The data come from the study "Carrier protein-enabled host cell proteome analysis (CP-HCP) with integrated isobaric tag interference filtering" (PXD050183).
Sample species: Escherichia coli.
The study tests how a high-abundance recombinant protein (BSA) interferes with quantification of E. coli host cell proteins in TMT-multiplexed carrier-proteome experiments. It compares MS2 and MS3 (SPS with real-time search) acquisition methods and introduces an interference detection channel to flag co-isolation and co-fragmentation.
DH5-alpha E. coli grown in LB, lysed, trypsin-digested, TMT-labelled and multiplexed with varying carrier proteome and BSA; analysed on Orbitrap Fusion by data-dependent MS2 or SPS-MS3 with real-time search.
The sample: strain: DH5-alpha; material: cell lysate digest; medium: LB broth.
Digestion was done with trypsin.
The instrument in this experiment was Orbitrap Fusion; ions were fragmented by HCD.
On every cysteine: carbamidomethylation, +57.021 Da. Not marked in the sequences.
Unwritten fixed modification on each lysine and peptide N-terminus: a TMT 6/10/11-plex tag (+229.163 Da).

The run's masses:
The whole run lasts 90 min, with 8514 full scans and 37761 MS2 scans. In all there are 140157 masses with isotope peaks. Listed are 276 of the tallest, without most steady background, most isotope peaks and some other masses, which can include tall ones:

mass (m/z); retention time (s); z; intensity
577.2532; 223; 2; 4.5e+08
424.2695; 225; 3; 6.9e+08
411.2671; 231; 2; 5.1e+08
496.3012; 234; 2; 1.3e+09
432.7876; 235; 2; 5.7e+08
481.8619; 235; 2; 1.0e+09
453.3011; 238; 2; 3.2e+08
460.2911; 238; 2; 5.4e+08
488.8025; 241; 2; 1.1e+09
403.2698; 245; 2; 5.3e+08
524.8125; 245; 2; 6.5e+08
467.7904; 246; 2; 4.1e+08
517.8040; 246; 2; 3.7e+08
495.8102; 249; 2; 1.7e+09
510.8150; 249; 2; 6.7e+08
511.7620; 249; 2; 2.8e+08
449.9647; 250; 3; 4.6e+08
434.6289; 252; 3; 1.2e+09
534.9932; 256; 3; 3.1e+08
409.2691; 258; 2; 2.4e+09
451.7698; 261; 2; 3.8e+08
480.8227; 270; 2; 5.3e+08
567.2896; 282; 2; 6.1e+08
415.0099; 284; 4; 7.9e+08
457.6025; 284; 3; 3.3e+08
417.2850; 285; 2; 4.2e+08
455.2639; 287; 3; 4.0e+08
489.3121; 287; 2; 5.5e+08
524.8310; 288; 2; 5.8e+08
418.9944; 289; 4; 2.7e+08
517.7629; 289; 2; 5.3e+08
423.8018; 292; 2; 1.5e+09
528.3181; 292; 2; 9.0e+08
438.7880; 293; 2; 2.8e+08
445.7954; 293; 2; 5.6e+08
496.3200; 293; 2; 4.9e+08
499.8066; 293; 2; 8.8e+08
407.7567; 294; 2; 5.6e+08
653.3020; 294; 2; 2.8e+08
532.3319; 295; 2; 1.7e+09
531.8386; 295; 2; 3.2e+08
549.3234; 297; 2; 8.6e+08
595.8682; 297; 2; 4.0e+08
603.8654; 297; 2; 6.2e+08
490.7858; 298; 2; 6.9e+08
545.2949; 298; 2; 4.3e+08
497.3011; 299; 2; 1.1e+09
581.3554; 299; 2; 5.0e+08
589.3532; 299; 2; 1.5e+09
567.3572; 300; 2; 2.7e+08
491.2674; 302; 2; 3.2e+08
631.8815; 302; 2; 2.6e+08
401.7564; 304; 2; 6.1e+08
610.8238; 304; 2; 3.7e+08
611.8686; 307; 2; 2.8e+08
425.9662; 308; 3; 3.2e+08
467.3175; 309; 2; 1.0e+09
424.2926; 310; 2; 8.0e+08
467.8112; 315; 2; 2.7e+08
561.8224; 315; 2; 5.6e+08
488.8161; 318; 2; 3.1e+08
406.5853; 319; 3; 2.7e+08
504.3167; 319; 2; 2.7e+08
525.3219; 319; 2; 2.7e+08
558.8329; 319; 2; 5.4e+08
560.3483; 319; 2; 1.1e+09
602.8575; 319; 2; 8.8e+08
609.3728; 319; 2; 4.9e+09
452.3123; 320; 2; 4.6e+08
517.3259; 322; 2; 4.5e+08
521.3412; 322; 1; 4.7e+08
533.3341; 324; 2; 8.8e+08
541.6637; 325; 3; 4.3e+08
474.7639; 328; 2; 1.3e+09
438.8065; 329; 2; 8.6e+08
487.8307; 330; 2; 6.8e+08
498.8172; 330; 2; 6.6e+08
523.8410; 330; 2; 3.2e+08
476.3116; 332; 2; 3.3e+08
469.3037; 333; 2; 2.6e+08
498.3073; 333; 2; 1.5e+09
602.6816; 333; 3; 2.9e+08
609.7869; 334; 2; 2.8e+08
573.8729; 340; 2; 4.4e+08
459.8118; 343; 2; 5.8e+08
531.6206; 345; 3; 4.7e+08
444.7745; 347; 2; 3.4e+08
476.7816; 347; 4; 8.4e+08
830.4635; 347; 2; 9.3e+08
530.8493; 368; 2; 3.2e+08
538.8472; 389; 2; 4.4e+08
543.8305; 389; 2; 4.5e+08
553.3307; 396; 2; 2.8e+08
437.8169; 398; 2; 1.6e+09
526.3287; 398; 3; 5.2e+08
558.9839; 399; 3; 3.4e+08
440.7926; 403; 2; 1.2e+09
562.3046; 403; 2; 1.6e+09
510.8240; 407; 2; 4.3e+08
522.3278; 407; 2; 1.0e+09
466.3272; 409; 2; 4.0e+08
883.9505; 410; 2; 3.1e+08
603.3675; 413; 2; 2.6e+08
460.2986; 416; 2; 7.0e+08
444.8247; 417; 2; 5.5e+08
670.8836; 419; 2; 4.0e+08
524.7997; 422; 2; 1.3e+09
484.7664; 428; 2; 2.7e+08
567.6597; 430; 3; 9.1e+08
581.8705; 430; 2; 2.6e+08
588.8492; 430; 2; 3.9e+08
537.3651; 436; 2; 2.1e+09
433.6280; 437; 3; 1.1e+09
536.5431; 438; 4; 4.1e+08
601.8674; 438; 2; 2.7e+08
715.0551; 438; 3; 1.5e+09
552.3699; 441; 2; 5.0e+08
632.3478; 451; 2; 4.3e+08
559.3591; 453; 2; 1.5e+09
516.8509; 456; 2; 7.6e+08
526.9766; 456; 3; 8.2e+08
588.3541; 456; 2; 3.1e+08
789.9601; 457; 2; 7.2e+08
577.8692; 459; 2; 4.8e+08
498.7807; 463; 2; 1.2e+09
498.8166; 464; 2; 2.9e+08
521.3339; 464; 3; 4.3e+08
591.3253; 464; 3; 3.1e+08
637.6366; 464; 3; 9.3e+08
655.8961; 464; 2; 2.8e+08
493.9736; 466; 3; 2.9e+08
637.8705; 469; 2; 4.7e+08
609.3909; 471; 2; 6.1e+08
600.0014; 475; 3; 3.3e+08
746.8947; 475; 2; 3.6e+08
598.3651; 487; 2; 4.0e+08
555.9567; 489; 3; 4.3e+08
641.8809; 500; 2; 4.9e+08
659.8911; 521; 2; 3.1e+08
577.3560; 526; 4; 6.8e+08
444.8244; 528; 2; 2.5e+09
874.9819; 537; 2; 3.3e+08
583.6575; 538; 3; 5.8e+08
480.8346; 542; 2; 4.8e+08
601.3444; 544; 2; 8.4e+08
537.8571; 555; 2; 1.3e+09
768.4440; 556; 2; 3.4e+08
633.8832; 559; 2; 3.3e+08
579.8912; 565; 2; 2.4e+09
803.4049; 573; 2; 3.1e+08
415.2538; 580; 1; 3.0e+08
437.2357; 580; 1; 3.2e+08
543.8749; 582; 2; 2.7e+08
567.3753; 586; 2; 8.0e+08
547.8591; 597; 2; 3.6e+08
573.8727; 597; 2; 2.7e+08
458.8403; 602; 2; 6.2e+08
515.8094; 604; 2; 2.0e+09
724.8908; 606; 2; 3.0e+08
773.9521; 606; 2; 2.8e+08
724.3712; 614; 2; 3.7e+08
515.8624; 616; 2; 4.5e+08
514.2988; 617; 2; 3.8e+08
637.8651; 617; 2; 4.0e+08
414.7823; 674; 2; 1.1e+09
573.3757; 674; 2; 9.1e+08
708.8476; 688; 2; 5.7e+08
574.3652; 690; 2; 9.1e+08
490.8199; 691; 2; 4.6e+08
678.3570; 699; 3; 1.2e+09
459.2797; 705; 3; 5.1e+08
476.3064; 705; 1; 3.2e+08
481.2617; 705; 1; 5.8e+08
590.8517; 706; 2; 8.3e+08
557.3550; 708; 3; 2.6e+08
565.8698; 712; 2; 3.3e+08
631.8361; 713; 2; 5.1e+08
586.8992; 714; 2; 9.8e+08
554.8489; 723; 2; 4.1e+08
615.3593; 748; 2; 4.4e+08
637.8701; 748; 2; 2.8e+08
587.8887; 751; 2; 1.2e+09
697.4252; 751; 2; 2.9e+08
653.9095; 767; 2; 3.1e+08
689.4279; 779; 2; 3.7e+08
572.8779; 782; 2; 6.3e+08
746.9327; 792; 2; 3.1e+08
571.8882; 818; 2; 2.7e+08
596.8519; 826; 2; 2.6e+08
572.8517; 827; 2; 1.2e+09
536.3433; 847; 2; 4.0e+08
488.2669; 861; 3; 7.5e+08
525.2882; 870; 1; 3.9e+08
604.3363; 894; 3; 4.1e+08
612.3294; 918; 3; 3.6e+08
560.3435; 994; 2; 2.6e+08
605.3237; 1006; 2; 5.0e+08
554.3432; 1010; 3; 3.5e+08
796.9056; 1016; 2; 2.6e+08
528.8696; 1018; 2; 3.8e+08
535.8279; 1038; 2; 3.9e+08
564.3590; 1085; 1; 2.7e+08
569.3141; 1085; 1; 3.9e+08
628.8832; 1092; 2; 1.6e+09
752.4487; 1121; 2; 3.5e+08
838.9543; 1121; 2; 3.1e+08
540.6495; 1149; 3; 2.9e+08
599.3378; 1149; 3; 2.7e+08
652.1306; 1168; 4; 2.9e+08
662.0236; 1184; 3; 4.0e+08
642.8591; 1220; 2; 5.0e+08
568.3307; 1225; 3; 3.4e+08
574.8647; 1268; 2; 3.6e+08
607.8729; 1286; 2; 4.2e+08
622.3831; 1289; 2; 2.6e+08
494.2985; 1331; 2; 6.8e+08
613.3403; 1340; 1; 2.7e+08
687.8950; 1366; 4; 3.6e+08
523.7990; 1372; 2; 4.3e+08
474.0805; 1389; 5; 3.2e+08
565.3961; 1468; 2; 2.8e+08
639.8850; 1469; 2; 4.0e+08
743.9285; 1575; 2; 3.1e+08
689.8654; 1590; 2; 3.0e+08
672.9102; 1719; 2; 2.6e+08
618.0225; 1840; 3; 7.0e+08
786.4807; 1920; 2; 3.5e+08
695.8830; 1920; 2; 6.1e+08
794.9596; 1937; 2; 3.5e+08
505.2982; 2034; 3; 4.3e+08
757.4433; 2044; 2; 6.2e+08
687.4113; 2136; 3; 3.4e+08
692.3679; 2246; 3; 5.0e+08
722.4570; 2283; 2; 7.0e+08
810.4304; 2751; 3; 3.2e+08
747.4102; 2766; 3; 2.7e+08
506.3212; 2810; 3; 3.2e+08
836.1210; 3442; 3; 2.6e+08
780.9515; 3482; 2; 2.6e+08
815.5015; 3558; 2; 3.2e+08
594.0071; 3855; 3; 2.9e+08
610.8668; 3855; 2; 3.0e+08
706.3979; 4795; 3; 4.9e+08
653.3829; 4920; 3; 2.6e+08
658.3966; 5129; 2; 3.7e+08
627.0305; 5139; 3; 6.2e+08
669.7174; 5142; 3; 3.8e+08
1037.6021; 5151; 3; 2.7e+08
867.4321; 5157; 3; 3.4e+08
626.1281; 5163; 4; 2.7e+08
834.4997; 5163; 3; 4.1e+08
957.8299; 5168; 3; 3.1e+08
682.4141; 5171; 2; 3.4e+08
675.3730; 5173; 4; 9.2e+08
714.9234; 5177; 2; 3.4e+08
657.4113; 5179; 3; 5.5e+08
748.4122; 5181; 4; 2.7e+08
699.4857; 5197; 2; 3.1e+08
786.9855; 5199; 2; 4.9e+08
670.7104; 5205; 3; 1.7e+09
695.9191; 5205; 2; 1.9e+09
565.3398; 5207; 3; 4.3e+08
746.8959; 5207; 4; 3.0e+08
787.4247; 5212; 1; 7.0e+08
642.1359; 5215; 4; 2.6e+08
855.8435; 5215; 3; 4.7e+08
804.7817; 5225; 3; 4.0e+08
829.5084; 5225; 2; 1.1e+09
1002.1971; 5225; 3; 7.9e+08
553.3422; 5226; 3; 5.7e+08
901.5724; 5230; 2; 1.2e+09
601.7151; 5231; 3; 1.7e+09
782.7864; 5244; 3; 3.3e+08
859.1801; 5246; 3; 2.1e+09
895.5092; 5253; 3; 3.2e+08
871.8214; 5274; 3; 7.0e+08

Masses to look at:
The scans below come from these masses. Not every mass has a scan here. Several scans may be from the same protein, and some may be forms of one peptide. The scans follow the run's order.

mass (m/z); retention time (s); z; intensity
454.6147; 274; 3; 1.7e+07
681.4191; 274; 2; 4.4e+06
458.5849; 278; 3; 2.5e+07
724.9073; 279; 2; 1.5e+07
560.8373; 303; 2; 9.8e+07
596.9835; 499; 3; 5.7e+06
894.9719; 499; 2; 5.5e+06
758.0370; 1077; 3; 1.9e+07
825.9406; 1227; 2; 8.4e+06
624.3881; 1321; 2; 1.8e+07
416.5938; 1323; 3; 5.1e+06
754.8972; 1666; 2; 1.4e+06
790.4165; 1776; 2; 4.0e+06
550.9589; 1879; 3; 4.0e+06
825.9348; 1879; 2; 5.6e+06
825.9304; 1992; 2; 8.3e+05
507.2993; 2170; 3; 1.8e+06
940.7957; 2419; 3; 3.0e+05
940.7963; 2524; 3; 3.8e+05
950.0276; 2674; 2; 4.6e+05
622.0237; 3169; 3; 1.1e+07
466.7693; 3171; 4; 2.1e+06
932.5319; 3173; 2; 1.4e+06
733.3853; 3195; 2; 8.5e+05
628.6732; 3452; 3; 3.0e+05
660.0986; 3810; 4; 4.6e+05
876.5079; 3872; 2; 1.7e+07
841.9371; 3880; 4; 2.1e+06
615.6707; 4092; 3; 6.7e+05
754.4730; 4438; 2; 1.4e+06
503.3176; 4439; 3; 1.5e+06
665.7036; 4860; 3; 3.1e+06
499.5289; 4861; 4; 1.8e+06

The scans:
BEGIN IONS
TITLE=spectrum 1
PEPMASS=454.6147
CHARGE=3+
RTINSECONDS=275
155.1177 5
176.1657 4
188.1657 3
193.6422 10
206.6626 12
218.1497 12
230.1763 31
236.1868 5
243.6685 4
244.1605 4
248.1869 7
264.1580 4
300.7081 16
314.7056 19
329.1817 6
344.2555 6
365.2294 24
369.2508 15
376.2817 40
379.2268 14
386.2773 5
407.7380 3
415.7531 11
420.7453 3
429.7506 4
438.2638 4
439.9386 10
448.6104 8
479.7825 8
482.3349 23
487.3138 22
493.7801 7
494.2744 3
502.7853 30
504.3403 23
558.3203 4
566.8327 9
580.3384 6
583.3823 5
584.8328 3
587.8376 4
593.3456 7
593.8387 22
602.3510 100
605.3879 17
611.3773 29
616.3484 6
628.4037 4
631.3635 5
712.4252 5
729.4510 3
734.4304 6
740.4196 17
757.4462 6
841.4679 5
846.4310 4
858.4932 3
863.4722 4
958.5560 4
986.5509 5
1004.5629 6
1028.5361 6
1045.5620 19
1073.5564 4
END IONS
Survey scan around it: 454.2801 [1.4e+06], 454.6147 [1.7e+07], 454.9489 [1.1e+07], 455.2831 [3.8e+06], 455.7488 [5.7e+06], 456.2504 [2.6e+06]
Fragment annotation: 376.2817: y1; 611.3773: b3-NH3; 504.3403: y2; 482.3349: b2-NH3; 487.3138: y2-NH3; 314.7056: b3++; 740.4196: b4-NH3; 605.3879: y3; 379.2268: b4++; 193.6422: b1++; 479.7825: y6-H2O++; 448.6104: precursor-H2O+++; 493.7801: b6++; 734.4304: y4; 757.4462: b4; 986.5509: b6; 386.2773: b1; 841.4679: b5-NH3; 244.1605: y2-NH3++; 429.7506: b5++; 628.4037: b3; 958.5560: y6-H2O; 863.4722: y5; 858.4932: b5; 420.7453: b5-H2O++; 729.4510: a4
Candidates:
1. RIEETQK (secure, 99%)
Protein: Nucleoid-associated protein YbaB (ybaB, P0A8B7)

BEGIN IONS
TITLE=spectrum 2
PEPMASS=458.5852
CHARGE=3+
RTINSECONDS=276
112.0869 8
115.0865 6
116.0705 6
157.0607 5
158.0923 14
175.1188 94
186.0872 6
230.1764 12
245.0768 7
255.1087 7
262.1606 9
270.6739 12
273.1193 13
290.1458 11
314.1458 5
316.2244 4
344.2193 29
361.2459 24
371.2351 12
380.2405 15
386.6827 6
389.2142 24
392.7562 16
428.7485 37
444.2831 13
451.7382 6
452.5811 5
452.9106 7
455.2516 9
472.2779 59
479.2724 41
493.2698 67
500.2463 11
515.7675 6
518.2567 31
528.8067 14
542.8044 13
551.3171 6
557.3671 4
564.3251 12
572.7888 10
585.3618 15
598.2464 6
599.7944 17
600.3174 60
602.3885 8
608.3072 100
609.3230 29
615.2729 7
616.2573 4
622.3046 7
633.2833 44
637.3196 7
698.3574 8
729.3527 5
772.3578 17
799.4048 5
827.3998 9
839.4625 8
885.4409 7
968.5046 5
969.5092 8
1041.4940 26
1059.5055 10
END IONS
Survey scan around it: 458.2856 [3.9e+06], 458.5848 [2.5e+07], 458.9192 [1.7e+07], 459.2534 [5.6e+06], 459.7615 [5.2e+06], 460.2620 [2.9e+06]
Fragment annotation: 175.1188: y1; 493.2698: b6++; 600.3174: b8++; 472.2779: b2; 633.2833: y5; 428.7485: b5++; 518.2567: y4; 344.2193: b1; 389.2142: y3; 772.3578: y6-NH3; 585.3618: b3; 158.0923: y1-NH3; 273.1193: y2-NH3; 542.8044: b7++; 444.2831: a2; 371.2351: b4++; 500.2463: y4-H2O; 290.1458: y2; 455.2516: b2-NH3; 112.0869: immonium R-NH3; 839.4625: b5-NH3; 245.0768: DE internal; 615.2729: y5-H2O; 885.4409: y7-NH3; 452.9106: precursor-NH3+++; 515.7675: y8++; 386.6827: y6-NH3++; 451.7382: y7++; 968.5046: b6-NH3; 452.5811: precursor-H2O+++; 616.2573: y5-NH3; 316.2244: a1; 557.3671: a3
Candidates:
1. NQLRDEVDR (secure, 99%)
Protein: RNA polymerase-binding transcription factor DksA (dksA, P0ABS3)

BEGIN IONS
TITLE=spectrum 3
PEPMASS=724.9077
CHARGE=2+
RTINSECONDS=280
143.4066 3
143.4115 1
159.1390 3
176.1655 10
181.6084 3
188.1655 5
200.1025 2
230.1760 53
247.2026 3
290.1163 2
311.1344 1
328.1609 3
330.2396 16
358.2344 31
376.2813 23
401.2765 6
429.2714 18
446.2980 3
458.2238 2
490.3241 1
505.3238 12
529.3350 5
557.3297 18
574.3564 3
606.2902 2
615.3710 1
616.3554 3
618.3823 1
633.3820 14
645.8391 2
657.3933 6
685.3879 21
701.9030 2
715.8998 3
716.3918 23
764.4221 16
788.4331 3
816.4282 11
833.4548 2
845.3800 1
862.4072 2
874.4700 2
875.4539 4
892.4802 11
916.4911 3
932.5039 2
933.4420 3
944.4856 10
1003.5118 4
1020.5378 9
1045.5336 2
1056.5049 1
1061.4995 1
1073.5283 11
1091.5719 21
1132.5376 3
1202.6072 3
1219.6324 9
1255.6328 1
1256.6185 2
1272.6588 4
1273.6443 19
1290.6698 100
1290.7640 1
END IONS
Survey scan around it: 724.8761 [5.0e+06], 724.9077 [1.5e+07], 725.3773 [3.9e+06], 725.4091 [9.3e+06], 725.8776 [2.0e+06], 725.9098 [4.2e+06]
Fragment annotation: 358.2344: b1; 376.2813: y1; 716.3918: precursor-NH3++; 685.3879: b4; 1091.5719: y7; 557.3297: b3; 429.2714: b2; 330.2396: a1; 764.4221: y4; 633.3820: y3; 505.3238: y2; 1073.5283: b7; 892.4802: y5; 816.4282: b5; 944.4856: b6; 1020.5378: y6; 401.2765: a2; 657.3933: a4; 529.3350: a3; 875.4539: y5-NH3; 1003.5118: y6-NH3; 616.3554: y3-NH3; 328.1609: AQQ internal; 715.8998: precursor-H2O++; 788.4331: a5; 916.4911: a6; 1045.5336: a7; 874.4700: y5-H2O; 200.1025: AQ internal; 1056.5049: b7-NH3; 615.3710: y3-H2O
Candidates:
1. QAQQMQEK (secure, 99%)
Protein: Nucleoid-associated protein YbaB (ybaB, P0A8B7)

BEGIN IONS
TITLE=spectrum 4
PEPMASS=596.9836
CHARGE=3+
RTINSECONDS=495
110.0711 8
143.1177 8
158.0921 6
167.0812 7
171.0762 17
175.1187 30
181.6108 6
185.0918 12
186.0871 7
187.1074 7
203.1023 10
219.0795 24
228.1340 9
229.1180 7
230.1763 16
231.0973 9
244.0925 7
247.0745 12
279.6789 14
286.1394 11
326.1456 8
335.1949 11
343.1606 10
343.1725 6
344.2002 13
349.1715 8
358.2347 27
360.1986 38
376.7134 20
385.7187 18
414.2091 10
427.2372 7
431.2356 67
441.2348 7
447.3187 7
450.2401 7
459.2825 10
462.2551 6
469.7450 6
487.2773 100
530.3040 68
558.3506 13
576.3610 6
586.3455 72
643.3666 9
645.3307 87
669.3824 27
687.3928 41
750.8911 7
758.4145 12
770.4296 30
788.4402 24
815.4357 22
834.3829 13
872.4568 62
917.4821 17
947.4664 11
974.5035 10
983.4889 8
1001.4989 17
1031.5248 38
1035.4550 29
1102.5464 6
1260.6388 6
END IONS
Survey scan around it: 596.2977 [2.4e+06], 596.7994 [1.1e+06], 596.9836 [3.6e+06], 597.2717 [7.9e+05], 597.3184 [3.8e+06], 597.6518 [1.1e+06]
Fragment annotation: 645.3307: y6; 530.3040: y5; 431.2356: y4; 872.4568: y9; 687.3928: b4; 1031.5248: b8; 360.1986: y3; 175.1187: y1; 770.4296: b5-H2O; 669.3824: b4-H2O; 788.4402: b5; 815.4357: y8; 917.4821: b6; 1001.4989: y10; 185.0918: TT-H2O internal; 758.4145: y7; 286.1394: GLD internal; 974.5035: b7; 414.2091: y4-NH3; 343.1606: GGLD internal; 203.1023: TT internal; 231.0973: TE internal; 228.1340: GGL internal; 983.4889: y10-H2O; 244.0925: EGG internal; 186.0871: GQ internal; 229.1180: EV internal; 1102.5464: y11; 343.1725: y3-NH3; 158.0921: y1-NH3
Candidates:
1. QEVTTEGGLDVAGQR (secure, 99%)
Protein: Pyridoxine 5'-phosphate synthase (pdxJ, P0A795)

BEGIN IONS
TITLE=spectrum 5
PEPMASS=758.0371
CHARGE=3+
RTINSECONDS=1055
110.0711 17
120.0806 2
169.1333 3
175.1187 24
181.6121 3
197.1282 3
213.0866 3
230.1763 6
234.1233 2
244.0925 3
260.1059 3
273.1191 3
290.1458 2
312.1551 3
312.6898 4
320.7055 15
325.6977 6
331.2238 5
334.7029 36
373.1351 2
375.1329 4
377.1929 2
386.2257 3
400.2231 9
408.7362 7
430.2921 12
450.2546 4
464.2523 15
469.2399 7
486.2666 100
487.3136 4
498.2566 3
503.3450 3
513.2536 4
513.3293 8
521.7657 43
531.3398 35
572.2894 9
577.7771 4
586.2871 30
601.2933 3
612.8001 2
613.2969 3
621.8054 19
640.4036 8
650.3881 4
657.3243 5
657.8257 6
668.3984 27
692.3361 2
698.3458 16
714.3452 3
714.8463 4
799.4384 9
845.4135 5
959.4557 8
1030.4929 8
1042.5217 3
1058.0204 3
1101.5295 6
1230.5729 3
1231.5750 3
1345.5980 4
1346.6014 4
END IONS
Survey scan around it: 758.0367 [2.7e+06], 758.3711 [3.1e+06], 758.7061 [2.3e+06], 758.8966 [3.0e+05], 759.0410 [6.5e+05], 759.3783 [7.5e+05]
Fragment annotation: 486.2666: y4; 521.7657: b7++; 334.7029: b4++; 531.3398: b3; 586.2871: b8++; 668.3984: b4; 175.1187: y1; 621.8054: b9++; 110.0711: immonium H; 698.3458: y6; 464.2523: b6++; 430.2921: b2; 799.4384: b5; 400.2231: b5++; 513.3293: b3-H2O; 959.4557: y8; 1030.4929: y9; 640.4036: a4; 469.2399: y4-NH3; 325.6977: b4-H2O++; 657.8257: b10++ 13C; 1101.5295: y10; 845.4135: y7; 657.3243: b10++; 331.2238: b1; 714.8463: b11++ 13C; 513.2536: b7-NH3++; 1346.6014: y12 13C; 577.7771: b8-NH3++; 1345.5980: y12; 375.1329: MQD internal; 650.3881: b4-H2O; 197.1282: PV internal; 169.1333: PV-CO internal; 244.0925: QD internal; 714.3452: b11++; 213.0866: PD internal; 613.2969: b9-NH3++; 312.1551: DPV internal; 1042.5217: b7; 601.2933: y5; 1231.5750: y11 13C; 1230.5729: y11; 273.1191: y2-NH3; 503.3450: a3; 260.1059: MQ internal; 120.0806: immonium F; 290.1458: y2; 612.8001: b9-H2O++; 373.1351: QDE internal
Candidates:
1. TVTHMQDEAANFPDPVDR (secure, 99%)
Protein: RNA polymerase-binding transcription factor DksA (dksA, P0ABS3)

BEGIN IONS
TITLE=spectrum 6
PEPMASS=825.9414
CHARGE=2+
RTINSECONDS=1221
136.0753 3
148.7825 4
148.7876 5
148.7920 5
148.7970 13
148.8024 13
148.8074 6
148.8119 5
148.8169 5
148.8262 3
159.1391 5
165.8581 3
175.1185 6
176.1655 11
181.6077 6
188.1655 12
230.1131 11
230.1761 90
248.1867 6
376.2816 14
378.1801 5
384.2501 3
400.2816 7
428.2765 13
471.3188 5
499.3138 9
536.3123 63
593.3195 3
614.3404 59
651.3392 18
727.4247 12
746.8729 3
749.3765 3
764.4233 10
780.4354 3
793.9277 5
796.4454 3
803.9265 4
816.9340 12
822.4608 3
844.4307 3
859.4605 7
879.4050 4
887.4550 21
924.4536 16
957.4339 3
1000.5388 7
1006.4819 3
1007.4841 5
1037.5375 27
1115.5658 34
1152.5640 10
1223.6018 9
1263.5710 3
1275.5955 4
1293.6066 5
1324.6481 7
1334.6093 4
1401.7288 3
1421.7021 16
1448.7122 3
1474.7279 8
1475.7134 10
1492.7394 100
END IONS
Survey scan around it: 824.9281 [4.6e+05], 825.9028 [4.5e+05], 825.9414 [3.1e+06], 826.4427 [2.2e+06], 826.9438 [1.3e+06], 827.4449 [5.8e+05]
Fragment annotation: 536.3123: y2; 614.3404: b4; 1115.5658: b8; 1037.5375: y6; 887.4550: b6; 651.3392: y3; 924.4536: y5; 376.2816: y1; 428.2765: b2; 816.9340: precursor-H2O++; 727.4247: b5; 764.4233: y4; 1152.5640: y7; 1223.6018: y8; 499.3138: b3; 859.4605: a6; 400.2816: a2; 1324.6481: y9; 1000.5388: b7; 471.3188: a3; 1275.5955: b9
Candidates:
1. PTADLCIDCK (secure, 99%)
Protein: RNA polymerase-binding transcription factor DksA (dksA, P0ABS3)

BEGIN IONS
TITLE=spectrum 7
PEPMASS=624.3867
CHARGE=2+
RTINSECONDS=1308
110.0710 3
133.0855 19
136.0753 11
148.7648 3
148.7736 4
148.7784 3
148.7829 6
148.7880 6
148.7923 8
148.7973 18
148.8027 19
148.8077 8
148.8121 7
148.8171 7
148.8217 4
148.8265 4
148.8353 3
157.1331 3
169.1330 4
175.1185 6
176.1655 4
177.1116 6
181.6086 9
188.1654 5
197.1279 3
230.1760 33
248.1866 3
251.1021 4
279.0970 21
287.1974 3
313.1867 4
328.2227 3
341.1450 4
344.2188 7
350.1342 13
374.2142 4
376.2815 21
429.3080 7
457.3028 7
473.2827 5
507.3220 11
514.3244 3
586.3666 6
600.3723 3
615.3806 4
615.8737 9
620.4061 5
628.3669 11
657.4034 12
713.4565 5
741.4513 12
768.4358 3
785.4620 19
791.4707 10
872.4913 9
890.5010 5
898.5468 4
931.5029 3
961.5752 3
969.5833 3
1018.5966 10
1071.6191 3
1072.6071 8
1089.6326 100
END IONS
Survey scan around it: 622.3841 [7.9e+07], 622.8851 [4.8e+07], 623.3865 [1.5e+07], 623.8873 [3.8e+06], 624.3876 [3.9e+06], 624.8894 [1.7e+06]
Fragment annotation: 376.2815: y1; 741.4513: b6; 628.3669: b5; 507.3220: y2; 791.4707: y5; 615.8737: precursor-NH3++; 872.4913: b7; 429.3080: a3; 457.3028: b3; 344.2188: b2; 713.4565: a6; 620.4061: y3; 615.3806: precursor-H2O++; 514.3244: b4; 600.3723: a5; 287.1974: b1; 961.5752: y7
Candidates:
1. GGLGNLMK (secure, 99%)
Protein: Nucleoid-associated protein YbaB (ybaB, P0A8B7)

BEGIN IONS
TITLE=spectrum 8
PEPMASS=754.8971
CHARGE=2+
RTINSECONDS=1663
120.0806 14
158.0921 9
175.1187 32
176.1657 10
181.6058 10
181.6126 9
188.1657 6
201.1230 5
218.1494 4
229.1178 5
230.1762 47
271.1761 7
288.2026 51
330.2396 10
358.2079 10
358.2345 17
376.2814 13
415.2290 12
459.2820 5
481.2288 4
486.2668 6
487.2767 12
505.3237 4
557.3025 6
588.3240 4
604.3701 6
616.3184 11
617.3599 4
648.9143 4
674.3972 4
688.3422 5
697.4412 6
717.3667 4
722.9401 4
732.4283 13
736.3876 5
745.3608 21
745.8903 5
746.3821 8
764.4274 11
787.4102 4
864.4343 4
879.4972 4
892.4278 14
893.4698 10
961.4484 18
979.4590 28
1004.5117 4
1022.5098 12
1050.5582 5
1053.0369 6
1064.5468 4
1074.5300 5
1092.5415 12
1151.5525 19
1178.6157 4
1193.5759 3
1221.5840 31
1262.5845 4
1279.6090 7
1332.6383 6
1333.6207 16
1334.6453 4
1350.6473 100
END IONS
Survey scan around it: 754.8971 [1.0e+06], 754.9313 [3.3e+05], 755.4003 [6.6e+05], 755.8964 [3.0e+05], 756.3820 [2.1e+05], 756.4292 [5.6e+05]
Fragment annotation: 288.2026: y2; 175.1187: y1; 1221.5840: b8; 979.4590: b6; 745.3608: b4; 1151.5525: y9; 961.4484: b6-H2O; 358.2345: b1; 120.0806: immonium F; 892.4278: b5; 487.2767: b2; 1022.5098: y8; 1092.5415: b7; 764.4274: y6; 616.3184: b3; 330.2396: a1; 893.4698: y7; 158.0921: y1-NH3; 746.3821: precursor-NH3++; 271.1761: y2-NH3; 459.2820: a2; 201.1230: SL internal; 745.8903: precursor-H2O++; 1074.5300: b7-H2O; 864.4343: a5; 1064.5468: a7; 617.3599: y5; 588.3240: a3; 1004.5117: y8-H2O; 1334.6453: b9
Candidates:
1. QEEEFSLELR (secure, 99%)
Protein: RNA polymerase-binding transcription factor DksA (dksA, P0ABS3)

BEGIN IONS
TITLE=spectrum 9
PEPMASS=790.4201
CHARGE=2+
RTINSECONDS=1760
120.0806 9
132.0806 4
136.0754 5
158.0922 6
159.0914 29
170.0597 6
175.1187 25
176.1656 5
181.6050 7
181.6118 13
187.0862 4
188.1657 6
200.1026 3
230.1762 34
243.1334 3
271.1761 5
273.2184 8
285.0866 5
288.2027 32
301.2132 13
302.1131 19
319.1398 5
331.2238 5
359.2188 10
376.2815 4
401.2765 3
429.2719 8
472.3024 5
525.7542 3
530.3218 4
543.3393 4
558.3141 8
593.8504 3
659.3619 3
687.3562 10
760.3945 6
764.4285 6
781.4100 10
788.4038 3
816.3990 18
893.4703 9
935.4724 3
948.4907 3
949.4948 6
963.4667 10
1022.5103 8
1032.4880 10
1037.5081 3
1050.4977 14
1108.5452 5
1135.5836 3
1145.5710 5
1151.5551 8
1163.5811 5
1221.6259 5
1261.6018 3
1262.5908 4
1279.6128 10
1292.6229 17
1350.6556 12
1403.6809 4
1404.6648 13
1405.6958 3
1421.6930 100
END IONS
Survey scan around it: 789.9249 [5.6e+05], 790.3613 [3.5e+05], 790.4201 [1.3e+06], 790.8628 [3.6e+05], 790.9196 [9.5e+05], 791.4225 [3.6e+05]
Against scan 8, the neutral mass is about 71.05 Da heavier. Shared peaks include scan 8's y1, y2, y6, y7, y8 and y9. Moved by the same mass: scan 8's b1 to 429.2719 (b2 here), b2 to 558.3141 (b3 here), b3 to 687.3562 (b4 here), b4 to 816.3990 (b5 here), b5 to 963.4667 (b6 here).
Fragment annotation: 288.2027: y2; 175.1187: y1; 816.3990: b5; 1292.6229: b9; 1050.4977: b7; 301.2132: b1; 781.4100: precursor-H2O++; 687.3562: b4; 1032.4880: b7-H2O; 963.4667: b6; 1279.6128: y10; 120.0806: immonium F; 893.4703: y7; 429.2719: b2; 1022.5103: y8; 558.3141: b3; 1151.5551: y9; 764.4285: y6; 158.0922: y1-NH3; 1163.5811: b8; 271.1761: y2-NH3; 1145.5710: b8-H2O; 530.3218: y4; 1262.5908: y10-NH3; 788.4038: a5; 1405.6958: b10; 1135.5836: a8; 401.2765: a2; 1261.6018: y10-H2O; 935.4724: a6; 243.1334: LE internal
Candidates:
1. AQEEEFSLELR (secure, 99%)
Protein: RNA polymerase-binding transcription factor DksA (dksA, P0ABS3)

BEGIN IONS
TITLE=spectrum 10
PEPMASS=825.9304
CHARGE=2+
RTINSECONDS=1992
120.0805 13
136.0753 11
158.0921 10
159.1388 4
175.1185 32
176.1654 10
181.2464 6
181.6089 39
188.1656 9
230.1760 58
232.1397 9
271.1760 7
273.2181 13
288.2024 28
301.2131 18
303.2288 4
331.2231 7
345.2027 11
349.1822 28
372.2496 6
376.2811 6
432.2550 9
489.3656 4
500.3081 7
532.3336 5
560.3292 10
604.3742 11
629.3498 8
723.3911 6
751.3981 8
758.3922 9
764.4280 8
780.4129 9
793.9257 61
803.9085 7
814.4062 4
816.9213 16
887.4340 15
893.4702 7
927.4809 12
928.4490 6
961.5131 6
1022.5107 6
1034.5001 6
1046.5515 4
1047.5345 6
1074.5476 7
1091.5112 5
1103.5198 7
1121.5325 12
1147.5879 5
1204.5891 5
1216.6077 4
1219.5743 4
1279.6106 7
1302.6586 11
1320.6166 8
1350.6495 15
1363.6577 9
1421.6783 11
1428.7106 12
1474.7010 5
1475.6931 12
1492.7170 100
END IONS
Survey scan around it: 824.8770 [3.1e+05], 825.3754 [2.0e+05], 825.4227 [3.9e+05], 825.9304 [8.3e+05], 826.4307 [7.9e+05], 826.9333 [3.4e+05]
Compared with scan 9, the neutral mass is about 71.02 Da heavier. Recurring here: that scan's b1, y1, y2, y6, y7, y8 and y10. Shifted by that mass: that scan's b3 to 629.3498 (b4 here), b4 to 758.3922 (b5 here), b5 to 887.4340 (b6 here), b6 to 1034.5001 (b7 here), b7 to 1121.5325 (b8 here).
Fragment annotation: 175.1185: y1; 288.2024: y2; 301.2131: b1; 816.9213: precursor-H2O++; 1350.6495: y11; 887.4340: b6; 120.0805: immonium F; 1121.5325: b8; 158.0921: y1-NH3; 1363.6577: b10; 758.3922: b5; 764.4280: y6; 629.3498: b4; 1103.5198: b8-H2O; 271.1760: y2-NH3; 1279.6106: y10; 893.4702: y7; 500.3081: b3; 1022.5107: y8; 1034.5001: b7; 372.2496: b2; 1216.6077: b9-H2O
Candidates:
1. AAQEEEFSLELR (secure, 99%)
Protein: RNA polymerase-binding transcription factor DksA (dksA, P0ABS3)

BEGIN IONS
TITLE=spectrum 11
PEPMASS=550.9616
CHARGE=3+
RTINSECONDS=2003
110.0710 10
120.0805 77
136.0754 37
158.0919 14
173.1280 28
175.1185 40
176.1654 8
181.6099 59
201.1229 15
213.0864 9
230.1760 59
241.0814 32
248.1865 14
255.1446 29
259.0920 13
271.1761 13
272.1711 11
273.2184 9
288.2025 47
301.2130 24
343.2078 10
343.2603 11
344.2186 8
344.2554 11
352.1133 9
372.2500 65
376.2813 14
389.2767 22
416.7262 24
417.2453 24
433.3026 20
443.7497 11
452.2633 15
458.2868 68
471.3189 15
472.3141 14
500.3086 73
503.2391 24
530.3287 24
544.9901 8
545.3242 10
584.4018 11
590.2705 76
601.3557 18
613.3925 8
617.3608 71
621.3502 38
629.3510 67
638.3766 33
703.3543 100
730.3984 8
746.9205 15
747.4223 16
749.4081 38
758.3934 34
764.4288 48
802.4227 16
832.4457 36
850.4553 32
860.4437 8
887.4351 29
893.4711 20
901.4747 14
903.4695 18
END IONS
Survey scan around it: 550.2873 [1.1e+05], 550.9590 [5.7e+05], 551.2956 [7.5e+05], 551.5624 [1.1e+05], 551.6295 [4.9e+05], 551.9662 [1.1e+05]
The same neutral mass as scan 10, in a different charge state and at about the same time. Shared peaks include scan 10's b3, b4, b5, b6, y1, y2, y6 and y7.
Fragment annotation: 120.0805: immonium F; 500.3086: b3; 617.3608: y5; 629.3510: b4; 764.4288: y6; 288.2025: y2; 175.1185: y1; 758.3934: b5; 241.0814: EE-H2O internal; 887.4351: b6; 173.1280: SL-CO internal; 530.3287: y4; 417.2453: y3; 893.4711: y7; 201.1229: SL internal; 158.0919: y1-NH3; 472.3141: a3; 259.0920: EE internal; 271.1761: y2-NH3
Candidates:
1. AAQEEEFSLELR (secure, 99%)
Protein: RNA polymerase-binding transcription factor DksA (dksA, P0ABS3)

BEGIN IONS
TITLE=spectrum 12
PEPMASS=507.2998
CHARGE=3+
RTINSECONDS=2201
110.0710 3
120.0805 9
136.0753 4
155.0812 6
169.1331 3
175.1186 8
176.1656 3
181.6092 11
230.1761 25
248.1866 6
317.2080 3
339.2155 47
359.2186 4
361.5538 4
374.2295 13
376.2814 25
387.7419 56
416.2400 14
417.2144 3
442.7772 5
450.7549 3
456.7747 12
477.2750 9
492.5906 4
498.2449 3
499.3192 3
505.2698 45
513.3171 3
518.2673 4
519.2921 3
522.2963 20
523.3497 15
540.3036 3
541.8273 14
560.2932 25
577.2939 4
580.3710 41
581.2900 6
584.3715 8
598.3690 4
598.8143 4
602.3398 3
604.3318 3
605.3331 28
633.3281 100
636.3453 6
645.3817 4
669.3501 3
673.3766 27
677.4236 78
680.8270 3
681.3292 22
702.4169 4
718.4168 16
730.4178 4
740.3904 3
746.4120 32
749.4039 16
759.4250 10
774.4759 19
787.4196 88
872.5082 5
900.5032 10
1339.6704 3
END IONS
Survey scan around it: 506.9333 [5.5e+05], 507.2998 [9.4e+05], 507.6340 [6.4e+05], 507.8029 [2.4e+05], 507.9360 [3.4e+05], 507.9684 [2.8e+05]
Fragment annotation: 633.3281: b4; 677.4236: y4; 387.7419: y5++; 339.2155: y4++; 505.2698: b3; 580.3710: y3; 746.4120: b5; 605.3331: a4; 376.2814: y1; 774.4759: y5; 718.4168: a5; 523.3497: y2; 374.2295: b2; 477.2750: a3; 120.0805: immonium F; 155.0812: PG internal; 317.2080: b1; 602.3398: y9++
Candidates:
1. SGMQLPPGFK (secure, 99%)
Protein: Nucleoid-associated protein YbaB (ybaB, P0A8B7)

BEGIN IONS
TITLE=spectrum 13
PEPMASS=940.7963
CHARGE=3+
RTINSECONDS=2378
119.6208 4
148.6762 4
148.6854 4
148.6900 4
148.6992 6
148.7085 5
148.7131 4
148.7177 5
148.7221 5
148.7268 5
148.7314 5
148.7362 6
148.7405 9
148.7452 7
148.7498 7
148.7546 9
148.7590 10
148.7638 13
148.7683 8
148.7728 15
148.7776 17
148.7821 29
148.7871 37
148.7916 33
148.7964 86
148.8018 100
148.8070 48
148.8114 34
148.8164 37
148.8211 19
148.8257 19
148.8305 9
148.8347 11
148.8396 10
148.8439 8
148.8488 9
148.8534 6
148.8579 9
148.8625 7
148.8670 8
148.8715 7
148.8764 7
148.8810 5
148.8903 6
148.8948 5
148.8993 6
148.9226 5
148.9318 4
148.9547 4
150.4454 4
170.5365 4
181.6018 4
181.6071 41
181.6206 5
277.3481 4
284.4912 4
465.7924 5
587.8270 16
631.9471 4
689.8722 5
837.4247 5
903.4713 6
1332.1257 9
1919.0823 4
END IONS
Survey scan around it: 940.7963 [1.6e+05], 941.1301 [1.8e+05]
Fragment annotation: 587.8270: b6++; 903.4713: y8; 465.7924: b4++; 689.8722: b8++
Candidates:
1. KVEDEDFGYCESCGVEIGIR (uncertain, 60%)
Protein: RNA polymerase-binding transcription factor DksA (dksA, P0ABS3), if the peptide is right

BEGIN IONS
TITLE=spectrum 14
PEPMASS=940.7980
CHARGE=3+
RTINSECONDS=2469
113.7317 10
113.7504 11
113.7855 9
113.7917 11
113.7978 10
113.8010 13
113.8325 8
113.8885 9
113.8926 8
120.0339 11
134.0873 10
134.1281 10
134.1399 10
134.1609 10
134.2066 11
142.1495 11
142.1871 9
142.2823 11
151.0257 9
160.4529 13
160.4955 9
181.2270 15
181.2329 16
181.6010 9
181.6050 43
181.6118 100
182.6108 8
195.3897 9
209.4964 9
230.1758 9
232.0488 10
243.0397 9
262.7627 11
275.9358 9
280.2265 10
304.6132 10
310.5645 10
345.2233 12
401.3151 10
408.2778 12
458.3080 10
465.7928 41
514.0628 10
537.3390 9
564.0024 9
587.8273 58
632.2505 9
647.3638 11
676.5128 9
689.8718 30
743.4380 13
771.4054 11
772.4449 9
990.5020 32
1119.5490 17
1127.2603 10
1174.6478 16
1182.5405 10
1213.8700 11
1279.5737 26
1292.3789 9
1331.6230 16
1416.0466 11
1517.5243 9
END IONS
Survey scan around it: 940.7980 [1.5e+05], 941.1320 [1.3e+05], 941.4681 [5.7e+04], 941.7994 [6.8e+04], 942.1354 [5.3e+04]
Fragment annotation: 587.8273: b6++; 465.7928: b4++; 990.5020: y9; 689.8718: b8++; 1279.5737: y11; 1119.5490: y10; 1174.6478: b6; 743.4380: y7; 345.2233: y3; 408.2778: b3++; 771.4054: b9++; 458.3080: y4
Candidates:
1. KVEDEDFGYCESCGVEIGIR (secure, 99%)
Protein: RNA polymerase-binding transcription factor DksA (dksA, P0ABS3)

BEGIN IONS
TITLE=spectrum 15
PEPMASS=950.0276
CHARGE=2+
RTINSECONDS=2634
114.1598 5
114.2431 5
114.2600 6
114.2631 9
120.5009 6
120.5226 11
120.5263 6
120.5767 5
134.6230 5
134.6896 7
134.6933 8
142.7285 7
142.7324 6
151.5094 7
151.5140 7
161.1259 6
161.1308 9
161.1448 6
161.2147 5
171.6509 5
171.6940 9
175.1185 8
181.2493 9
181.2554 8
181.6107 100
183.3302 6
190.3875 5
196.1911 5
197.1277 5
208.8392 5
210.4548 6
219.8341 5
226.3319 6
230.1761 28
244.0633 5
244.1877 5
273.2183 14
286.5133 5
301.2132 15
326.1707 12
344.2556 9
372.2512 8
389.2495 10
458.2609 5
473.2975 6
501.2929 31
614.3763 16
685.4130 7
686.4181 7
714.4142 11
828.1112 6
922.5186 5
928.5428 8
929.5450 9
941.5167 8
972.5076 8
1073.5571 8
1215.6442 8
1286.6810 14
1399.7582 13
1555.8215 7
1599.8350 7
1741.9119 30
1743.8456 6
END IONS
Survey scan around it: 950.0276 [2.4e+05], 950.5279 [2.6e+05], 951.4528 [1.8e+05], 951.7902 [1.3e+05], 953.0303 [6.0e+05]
Fragment annotation: 501.2929: b3; 614.3763: b4; 301.2132: b1; 273.2183: a1; 326.1707: PVE internal; 714.4142: y6; 389.2495: y3; 929.5450: y8 13C; 344.2556: a2; 175.1185: y1; 941.5167: precursor-NH3++; 928.5428: y8; 372.2512: b2; 685.4130: b5; 473.2975: a3
Candidates:
1. AAELAGNDTIPVEITR (secure, 99%)
Protein: Protein HemY (hemY, P0ACB9)

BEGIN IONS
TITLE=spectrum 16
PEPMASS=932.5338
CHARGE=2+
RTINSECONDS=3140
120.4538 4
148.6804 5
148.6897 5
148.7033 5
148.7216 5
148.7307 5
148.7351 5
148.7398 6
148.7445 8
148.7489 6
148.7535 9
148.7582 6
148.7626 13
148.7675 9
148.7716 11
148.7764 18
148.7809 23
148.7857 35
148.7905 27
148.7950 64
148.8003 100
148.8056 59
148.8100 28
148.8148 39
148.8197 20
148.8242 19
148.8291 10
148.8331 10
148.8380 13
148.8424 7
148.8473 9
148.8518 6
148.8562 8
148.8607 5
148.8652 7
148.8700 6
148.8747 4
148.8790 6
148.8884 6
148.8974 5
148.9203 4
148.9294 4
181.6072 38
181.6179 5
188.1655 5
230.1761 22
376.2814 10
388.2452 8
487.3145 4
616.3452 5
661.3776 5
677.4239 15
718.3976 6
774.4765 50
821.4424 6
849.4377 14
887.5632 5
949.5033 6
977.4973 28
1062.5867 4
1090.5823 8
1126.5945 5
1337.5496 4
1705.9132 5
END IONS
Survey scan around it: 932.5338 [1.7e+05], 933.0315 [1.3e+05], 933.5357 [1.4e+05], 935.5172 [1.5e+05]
Against scan 12, the neutral mass is about 344.18 Da heavier. The peaks in common include that scan's y1, y4 and y5. Shifted by that mass: scan 12's b1 to 661.3776 (b5 here), b2 to 718.3976 (b6 here), b3 to 849.4377 (b7 here), b4 to 977.4973 (b8 here), b5 to 1090.5823 (b9 here).
Fragment annotation: 774.4765: y5; 977.4973: b8; 677.4239: y4; 849.4377: b7; 376.2814: y1; 1090.5823: b9; 388.2452: b2; 949.5033: a8; 821.4424: a7; 718.3976: b6; 661.3776: b5; 887.5632: y6; 1062.5867: a9; 487.3145: b3
Candidates:
1. ASVSSGMQLPPGFK (secure, 99%)
Protein: Nucleoid-associated protein YbaB (ybaB, P0A8B7)

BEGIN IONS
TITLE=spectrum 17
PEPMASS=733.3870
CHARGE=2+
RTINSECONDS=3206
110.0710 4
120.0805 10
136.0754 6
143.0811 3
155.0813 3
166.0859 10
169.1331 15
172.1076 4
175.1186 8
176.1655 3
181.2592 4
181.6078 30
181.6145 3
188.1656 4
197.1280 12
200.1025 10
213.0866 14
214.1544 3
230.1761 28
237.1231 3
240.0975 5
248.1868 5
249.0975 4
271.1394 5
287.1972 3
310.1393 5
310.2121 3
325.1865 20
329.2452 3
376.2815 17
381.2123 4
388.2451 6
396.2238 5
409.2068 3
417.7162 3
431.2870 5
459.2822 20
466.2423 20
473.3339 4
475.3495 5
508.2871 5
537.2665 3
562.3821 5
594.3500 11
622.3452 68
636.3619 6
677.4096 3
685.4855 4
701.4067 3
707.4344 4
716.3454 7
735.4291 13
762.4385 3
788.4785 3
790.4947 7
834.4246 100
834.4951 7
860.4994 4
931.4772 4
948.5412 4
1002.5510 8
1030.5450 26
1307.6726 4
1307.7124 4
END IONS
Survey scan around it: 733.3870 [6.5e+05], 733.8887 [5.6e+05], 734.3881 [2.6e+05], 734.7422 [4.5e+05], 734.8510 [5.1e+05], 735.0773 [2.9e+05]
Fragment annotation: 834.4246: b6; 622.3452: b4; 1030.5450: b8; 325.1865: PVQ internal; 459.2822: b3; 169.1331: PV-CO internal; 213.0866: PD internal; 197.1280: PV internal; 594.3500: a4; 200.1025: QA internal; 166.0859: y1; 120.0805: immonium F; 1002.5510: a8; 388.2451: b2; 136.0754: immonium Y; 431.2870: a3; 396.2238: PVQA internal; 310.1393: PDP internal; 271.1394: QAA internal; 931.4772: b7; 172.1076: QA-CO internal; 237.1231: y2; 287.1972: b1; 143.0811: AA internal; 537.2665: PDPVQ internal
Candidates:
1. GTAYPDPVQAAF (secure, 99%)
Protein: Pyridoxine 5'-phosphate synthase (pdxJ, P0A795)

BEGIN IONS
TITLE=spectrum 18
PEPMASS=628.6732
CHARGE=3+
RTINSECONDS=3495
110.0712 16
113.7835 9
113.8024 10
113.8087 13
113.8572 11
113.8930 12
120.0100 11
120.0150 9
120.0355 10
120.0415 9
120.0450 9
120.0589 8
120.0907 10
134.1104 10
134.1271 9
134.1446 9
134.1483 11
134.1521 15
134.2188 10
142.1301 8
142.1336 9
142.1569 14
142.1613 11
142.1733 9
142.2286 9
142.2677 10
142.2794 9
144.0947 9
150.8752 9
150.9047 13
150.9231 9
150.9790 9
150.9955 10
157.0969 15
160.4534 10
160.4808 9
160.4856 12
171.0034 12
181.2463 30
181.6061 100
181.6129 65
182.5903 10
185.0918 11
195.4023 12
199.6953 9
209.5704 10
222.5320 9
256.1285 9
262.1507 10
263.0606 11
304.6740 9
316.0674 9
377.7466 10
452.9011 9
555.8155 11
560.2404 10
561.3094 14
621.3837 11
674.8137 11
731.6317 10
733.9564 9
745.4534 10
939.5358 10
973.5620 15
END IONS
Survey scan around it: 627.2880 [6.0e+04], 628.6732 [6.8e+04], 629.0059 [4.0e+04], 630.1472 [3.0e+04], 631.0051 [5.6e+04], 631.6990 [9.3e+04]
Fragment annotation: -
Candidates: no reliable match

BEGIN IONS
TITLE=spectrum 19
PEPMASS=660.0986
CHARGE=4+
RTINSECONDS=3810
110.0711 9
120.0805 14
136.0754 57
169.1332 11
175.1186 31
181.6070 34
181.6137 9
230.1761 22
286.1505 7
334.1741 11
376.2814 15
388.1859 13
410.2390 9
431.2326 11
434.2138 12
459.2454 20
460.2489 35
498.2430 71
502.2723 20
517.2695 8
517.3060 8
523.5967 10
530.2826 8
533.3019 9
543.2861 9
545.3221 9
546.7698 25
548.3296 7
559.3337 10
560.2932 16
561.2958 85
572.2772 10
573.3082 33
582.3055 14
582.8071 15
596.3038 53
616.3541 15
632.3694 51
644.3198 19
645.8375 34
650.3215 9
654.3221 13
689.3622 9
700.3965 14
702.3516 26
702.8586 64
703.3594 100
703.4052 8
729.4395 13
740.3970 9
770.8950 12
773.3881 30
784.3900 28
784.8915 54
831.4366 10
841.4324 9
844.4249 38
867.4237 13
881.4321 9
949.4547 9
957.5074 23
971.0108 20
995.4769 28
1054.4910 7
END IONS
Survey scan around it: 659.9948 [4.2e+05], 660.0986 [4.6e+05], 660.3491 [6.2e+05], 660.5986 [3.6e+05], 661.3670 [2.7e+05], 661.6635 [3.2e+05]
Fragment annotation: 703.3594: y19+++; 498.2430: b7++; 702.8586: b11++; 136.0754: immonium Y; 596.3038: b9++; 844.4249: y8; 645.8375: b10++; 573.3082: y5; 175.1186: y1; 773.3881: y7; 995.4769: b7; 784.3900: b12++; 702.3516: y6; 546.7698: b8++; 957.5074: y9; 502.2723: y4; 867.4237: b6; 434.2138: b6++; 334.1741: b4++; 431.2326: y3; 410.2390: PVVN internal; 110.0711: immonium H; 650.3215: b4-NH3; 530.2826: b3; 286.1505: y2-NH3
Candidates:
1. NADHAEQPVVNYLLAAEAAQQR (secure, 99%)
Protein: Protein HemY (hemY, P0ACB9)

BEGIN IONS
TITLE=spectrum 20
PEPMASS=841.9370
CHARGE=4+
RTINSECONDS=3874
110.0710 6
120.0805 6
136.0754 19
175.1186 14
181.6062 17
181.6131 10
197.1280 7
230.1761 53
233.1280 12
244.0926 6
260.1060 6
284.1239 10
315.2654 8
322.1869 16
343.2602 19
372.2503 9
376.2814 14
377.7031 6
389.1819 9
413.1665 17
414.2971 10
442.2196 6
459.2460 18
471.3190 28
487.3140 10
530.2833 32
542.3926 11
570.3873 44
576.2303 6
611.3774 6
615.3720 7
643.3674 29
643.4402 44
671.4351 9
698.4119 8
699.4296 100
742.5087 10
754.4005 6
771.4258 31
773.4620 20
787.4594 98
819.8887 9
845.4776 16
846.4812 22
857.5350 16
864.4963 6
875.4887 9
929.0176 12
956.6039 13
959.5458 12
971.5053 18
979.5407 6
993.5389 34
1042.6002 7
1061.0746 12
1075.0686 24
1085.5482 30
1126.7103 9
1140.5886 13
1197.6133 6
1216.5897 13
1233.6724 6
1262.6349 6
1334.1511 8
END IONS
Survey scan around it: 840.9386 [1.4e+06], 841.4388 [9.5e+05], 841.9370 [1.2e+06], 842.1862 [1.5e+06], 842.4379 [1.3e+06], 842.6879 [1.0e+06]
Fragment annotation: 699.4296: b5; 787.4594: b10++; 570.3873: b4; 993.5389: b14++; 530.2833: y4; 771.4258: y6; 1085.5482: y9; 643.3674: y5; 471.3190: b3; 1075.0686: b15++; 136.0754: immonium Y; 343.2602: b1; 459.2460: y3; 971.5053: y8; 413.1665: PGEE internal; 322.1869: y2; 175.1186: y1; 1140.5886: b16++; 1216.5897: y10; 959.5458: b7; 929.0176: b13++; 542.3926: a4; 487.3140: EK internal; 414.2971: b2; 284.1239: PGE internal; 671.4351: a5; 389.1819: PYQ internal; 875.4887: PYQEK internal; 315.2654: a1; 615.3720: QEK internal; 754.4005: y6-NH3; 442.2196: y3-NH3; 864.4963: b12++; 377.7031: y6-NH3++; 110.0710: immonium H; 120.0805: immonium F; 576.2303: PGEEY internal; 244.0926: NE internal; 1197.6133: b17++
Candidates:
1. IAGVEPYQEKPGEEYMNEAQLAHFR (secure, 99%)
Protein: RNA polymerase-binding transcription factor DksA (dksA, P0ABS3)

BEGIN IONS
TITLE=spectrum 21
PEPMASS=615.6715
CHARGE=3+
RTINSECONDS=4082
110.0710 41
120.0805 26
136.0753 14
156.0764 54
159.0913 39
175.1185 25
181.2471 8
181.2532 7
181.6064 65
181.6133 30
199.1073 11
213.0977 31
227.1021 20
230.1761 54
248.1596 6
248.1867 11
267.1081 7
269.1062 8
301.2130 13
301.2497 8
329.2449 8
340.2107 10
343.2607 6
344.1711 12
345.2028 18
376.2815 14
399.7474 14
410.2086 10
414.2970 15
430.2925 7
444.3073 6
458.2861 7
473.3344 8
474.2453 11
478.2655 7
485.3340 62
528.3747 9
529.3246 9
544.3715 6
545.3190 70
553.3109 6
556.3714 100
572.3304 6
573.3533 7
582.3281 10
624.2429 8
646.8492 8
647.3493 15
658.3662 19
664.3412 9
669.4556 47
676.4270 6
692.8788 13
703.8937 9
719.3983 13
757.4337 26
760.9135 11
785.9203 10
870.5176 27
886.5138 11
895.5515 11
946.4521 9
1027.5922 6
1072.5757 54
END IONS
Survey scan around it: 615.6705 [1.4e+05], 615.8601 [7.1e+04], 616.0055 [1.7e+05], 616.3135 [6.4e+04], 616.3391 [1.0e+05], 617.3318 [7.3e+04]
Fragment annotation: 556.3714: b4; 485.3340: b3; 156.0764: y1; 669.4556: b5; 110.0710: immonium H; 213.0977: y2; 414.2970: b2; 301.2130: b1; 895.5515: b7; 582.3281: b9++; 410.2086: y7++; 528.3747: a4; 664.3412: y6-H2O; 646.8492: b10++; 553.3109: y5
Candidates:
1. AIAAIPEMHELNIGH (secure, 99%)
Protein: Pyridoxine 5'-phosphate synthase (pdxJ, P0A795)

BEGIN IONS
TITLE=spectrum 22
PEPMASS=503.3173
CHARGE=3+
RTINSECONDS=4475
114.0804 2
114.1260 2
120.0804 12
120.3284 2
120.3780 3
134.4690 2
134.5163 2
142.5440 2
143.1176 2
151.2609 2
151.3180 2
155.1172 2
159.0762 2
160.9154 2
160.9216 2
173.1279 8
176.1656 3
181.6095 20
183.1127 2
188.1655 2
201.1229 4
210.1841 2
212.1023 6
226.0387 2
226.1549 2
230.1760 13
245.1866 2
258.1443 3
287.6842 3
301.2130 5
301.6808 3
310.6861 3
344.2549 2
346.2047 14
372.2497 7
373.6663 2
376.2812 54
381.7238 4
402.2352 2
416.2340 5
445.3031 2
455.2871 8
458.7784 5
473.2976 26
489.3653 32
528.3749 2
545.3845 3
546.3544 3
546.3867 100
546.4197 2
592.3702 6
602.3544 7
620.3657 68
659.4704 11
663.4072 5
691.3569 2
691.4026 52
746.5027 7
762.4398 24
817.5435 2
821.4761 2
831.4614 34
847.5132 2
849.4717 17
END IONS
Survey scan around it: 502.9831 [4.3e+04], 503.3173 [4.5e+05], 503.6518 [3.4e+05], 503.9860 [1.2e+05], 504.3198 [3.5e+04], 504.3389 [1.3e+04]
Fragment annotation: 546.3867: y3; 620.3657: b4; 376.2812: y1; 691.4026: b5; 831.4614: b7-H2O; 489.3653: y2; 473.2976: b3; 762.4398: b6; 849.4717: b7; 120.0804: immonium F; 659.4704: y4; 455.2871: b3-H2O; 746.5027: y5; 602.3544: b4-H2O; 372.2497: b2; 592.3702: a4; 663.4072: a5; 301.2130: b1; 159.0762: AS internal; 445.3031: a3; 821.4761: a7; 245.1866: y2++; 344.2549: a2; 817.5435: y6; 528.3749: y3-H2O
Candidates:
1. AATFAASLGLK (secure, 99%)
Protein: Pyridoxine 5'-phosphate synthase (pdxJ, P0A795)

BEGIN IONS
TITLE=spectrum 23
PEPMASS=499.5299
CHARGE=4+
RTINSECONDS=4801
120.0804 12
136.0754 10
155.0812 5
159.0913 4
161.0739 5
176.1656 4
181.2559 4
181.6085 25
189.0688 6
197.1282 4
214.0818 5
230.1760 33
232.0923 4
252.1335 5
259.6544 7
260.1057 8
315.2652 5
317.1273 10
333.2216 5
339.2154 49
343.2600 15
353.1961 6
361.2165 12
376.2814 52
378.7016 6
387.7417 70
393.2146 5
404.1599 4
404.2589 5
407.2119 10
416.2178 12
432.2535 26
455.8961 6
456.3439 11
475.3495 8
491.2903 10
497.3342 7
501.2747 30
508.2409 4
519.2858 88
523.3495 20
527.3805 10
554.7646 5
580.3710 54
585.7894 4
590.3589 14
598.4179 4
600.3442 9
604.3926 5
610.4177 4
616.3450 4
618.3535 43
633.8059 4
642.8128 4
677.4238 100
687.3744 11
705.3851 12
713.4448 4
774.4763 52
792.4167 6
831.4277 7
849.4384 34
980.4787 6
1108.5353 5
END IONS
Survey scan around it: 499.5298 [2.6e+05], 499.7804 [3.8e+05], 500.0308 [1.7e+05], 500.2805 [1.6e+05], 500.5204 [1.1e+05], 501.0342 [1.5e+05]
Against scan 16, the neutral mass is about 131.04 Da heavier. Recurring here: scan 16's y1, y4 and y5. Shifted by that mass: that scan's b2 to 519.2858 (b3 here), b3 to 618.3535 (b4 here), b5 to 792.4167 (b6 here), b6 to 849.4384 (b7 here), b7 to 980.4787 (b8 here).
Fragment annotation: 677.4238: y4; 519.2858: b3; 387.7417: y5++; 580.3710: y3; 376.2814: y1; 774.4763: y5; 339.2154: y4++; 618.3535: b4; 849.4384: b7; 501.2747: b3-H2O; 432.2535: b2; 523.3495: y2; 590.3589: a4; 361.2165: b1; 120.0804: immonium F; 705.3851: b5; 687.3744: b5-H2O; 491.2903: a3; 600.3442: b4-H2O; 831.4277: b7-H2O; 980.4787: b8; 792.4167: b6; 189.0688: GM internal; 155.0812: PG internal; 1108.5353: b9; 404.2589: a2; 161.0739: GM-CO internal; 214.0818: SSG-H2O internal; 333.2216: a1; 232.0923: SSG internal; 404.1599: SGMQ internal
Candidates:
1. MASVSSGMQLPPGFK (secure, 99%)
Protein: Nucleoid-associated protein YbaB (ybaB, P0A8B7)

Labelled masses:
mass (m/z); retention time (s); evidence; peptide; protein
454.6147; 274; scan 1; RIEETQK; ybaB
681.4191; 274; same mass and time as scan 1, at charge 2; RIEETQK; ybaB
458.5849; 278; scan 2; NQLRDEVDR; dksA
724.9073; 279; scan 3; QAQQMQEK; ybaB
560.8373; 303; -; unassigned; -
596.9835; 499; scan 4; QEVTTEGGLDVAGQR; pdxJ
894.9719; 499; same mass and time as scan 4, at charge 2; QEVTTEGGLDVAGQR; pdxJ
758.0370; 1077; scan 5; TVTHMQDEAANFPDPVDR; dksA
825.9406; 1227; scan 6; PTADLCIDCK; dksA
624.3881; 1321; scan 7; GGLGNLMK; ybaB
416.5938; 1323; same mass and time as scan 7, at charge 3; GGLGNLMK; ybaB
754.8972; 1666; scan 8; QEEEFSLELR; dksA
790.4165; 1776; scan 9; AQEEEFSLELR; dksA
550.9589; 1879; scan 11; AAQEEEFSLELR; dksA
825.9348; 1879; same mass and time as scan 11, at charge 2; AAQEEEFSLELR; dksA
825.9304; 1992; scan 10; AAQEEEFSLELR; dksA
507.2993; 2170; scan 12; SGMQLPPGFK; ybaB
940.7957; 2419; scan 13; KVEDEDFGYCESCGVEIGIR (uncertain); dksA, if the peptide is right
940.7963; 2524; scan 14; KVEDEDFGYCESCGVEIGIR; dksA
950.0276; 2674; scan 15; AAELAGNDTIPVEITR; hemY
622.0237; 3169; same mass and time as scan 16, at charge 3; ASVSSGMQLPPGFK; ybaB
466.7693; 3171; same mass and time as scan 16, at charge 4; ASVSSGMQLPPGFK; ybaB
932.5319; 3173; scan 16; ASVSSGMQLPPGFK; ybaB
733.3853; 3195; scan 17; GTAYPDPVQAAF; pdxJ
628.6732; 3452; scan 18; unassigned; -
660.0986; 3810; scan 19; NADHAEQPVVNYLLAAEAAQQR; hemY
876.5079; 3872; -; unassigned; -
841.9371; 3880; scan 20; IAGVEPYQEKPGEEYMNEAQLAHFR; dksA
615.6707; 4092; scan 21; AIAAIPEMHELNIGH; pdxJ
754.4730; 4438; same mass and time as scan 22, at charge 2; AATFAASLGLK; pdxJ
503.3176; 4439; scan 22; AATFAASLGLK; pdxJ
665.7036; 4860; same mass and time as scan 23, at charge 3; MASVSSGMQLPPGFK; ybaB
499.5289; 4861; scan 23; MASVSSGMQLPPGFK; ybaB

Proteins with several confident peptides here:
- Scans 1, 3, 7, 12, 16 and 23: 6 peptides of Nucleoid-associated protein YbaB (ybaB, P0A8B7). These scans cover residues 5-20, 83-89 and 92-106 of its 109 residues.
- Scans 2, 5, 6, 8, 9, 10, 11, 14 and 20: 8 peptides of RNA polymerase-binding transcription factor DksA (dksA, P0ABS3). These scans cover residues 17-41, 49-87, 105-124 and 130-139 of its 151 residues. Scan 13 may belong here too.
- Scans 4, 17, 21 and 22: 4 peptides of Pyridoxine 5'-phosphate synthase (pdxJ, P0A795). These scans cover residues 21-32, 99-113, 178-188 and 202-216 of its 243 residues.
- Scans 15 and 19: 2 peptides of Protein HemY (hemY, P0ACB9). These scans cover residues 110-131 and 144-159 of its 398 residues.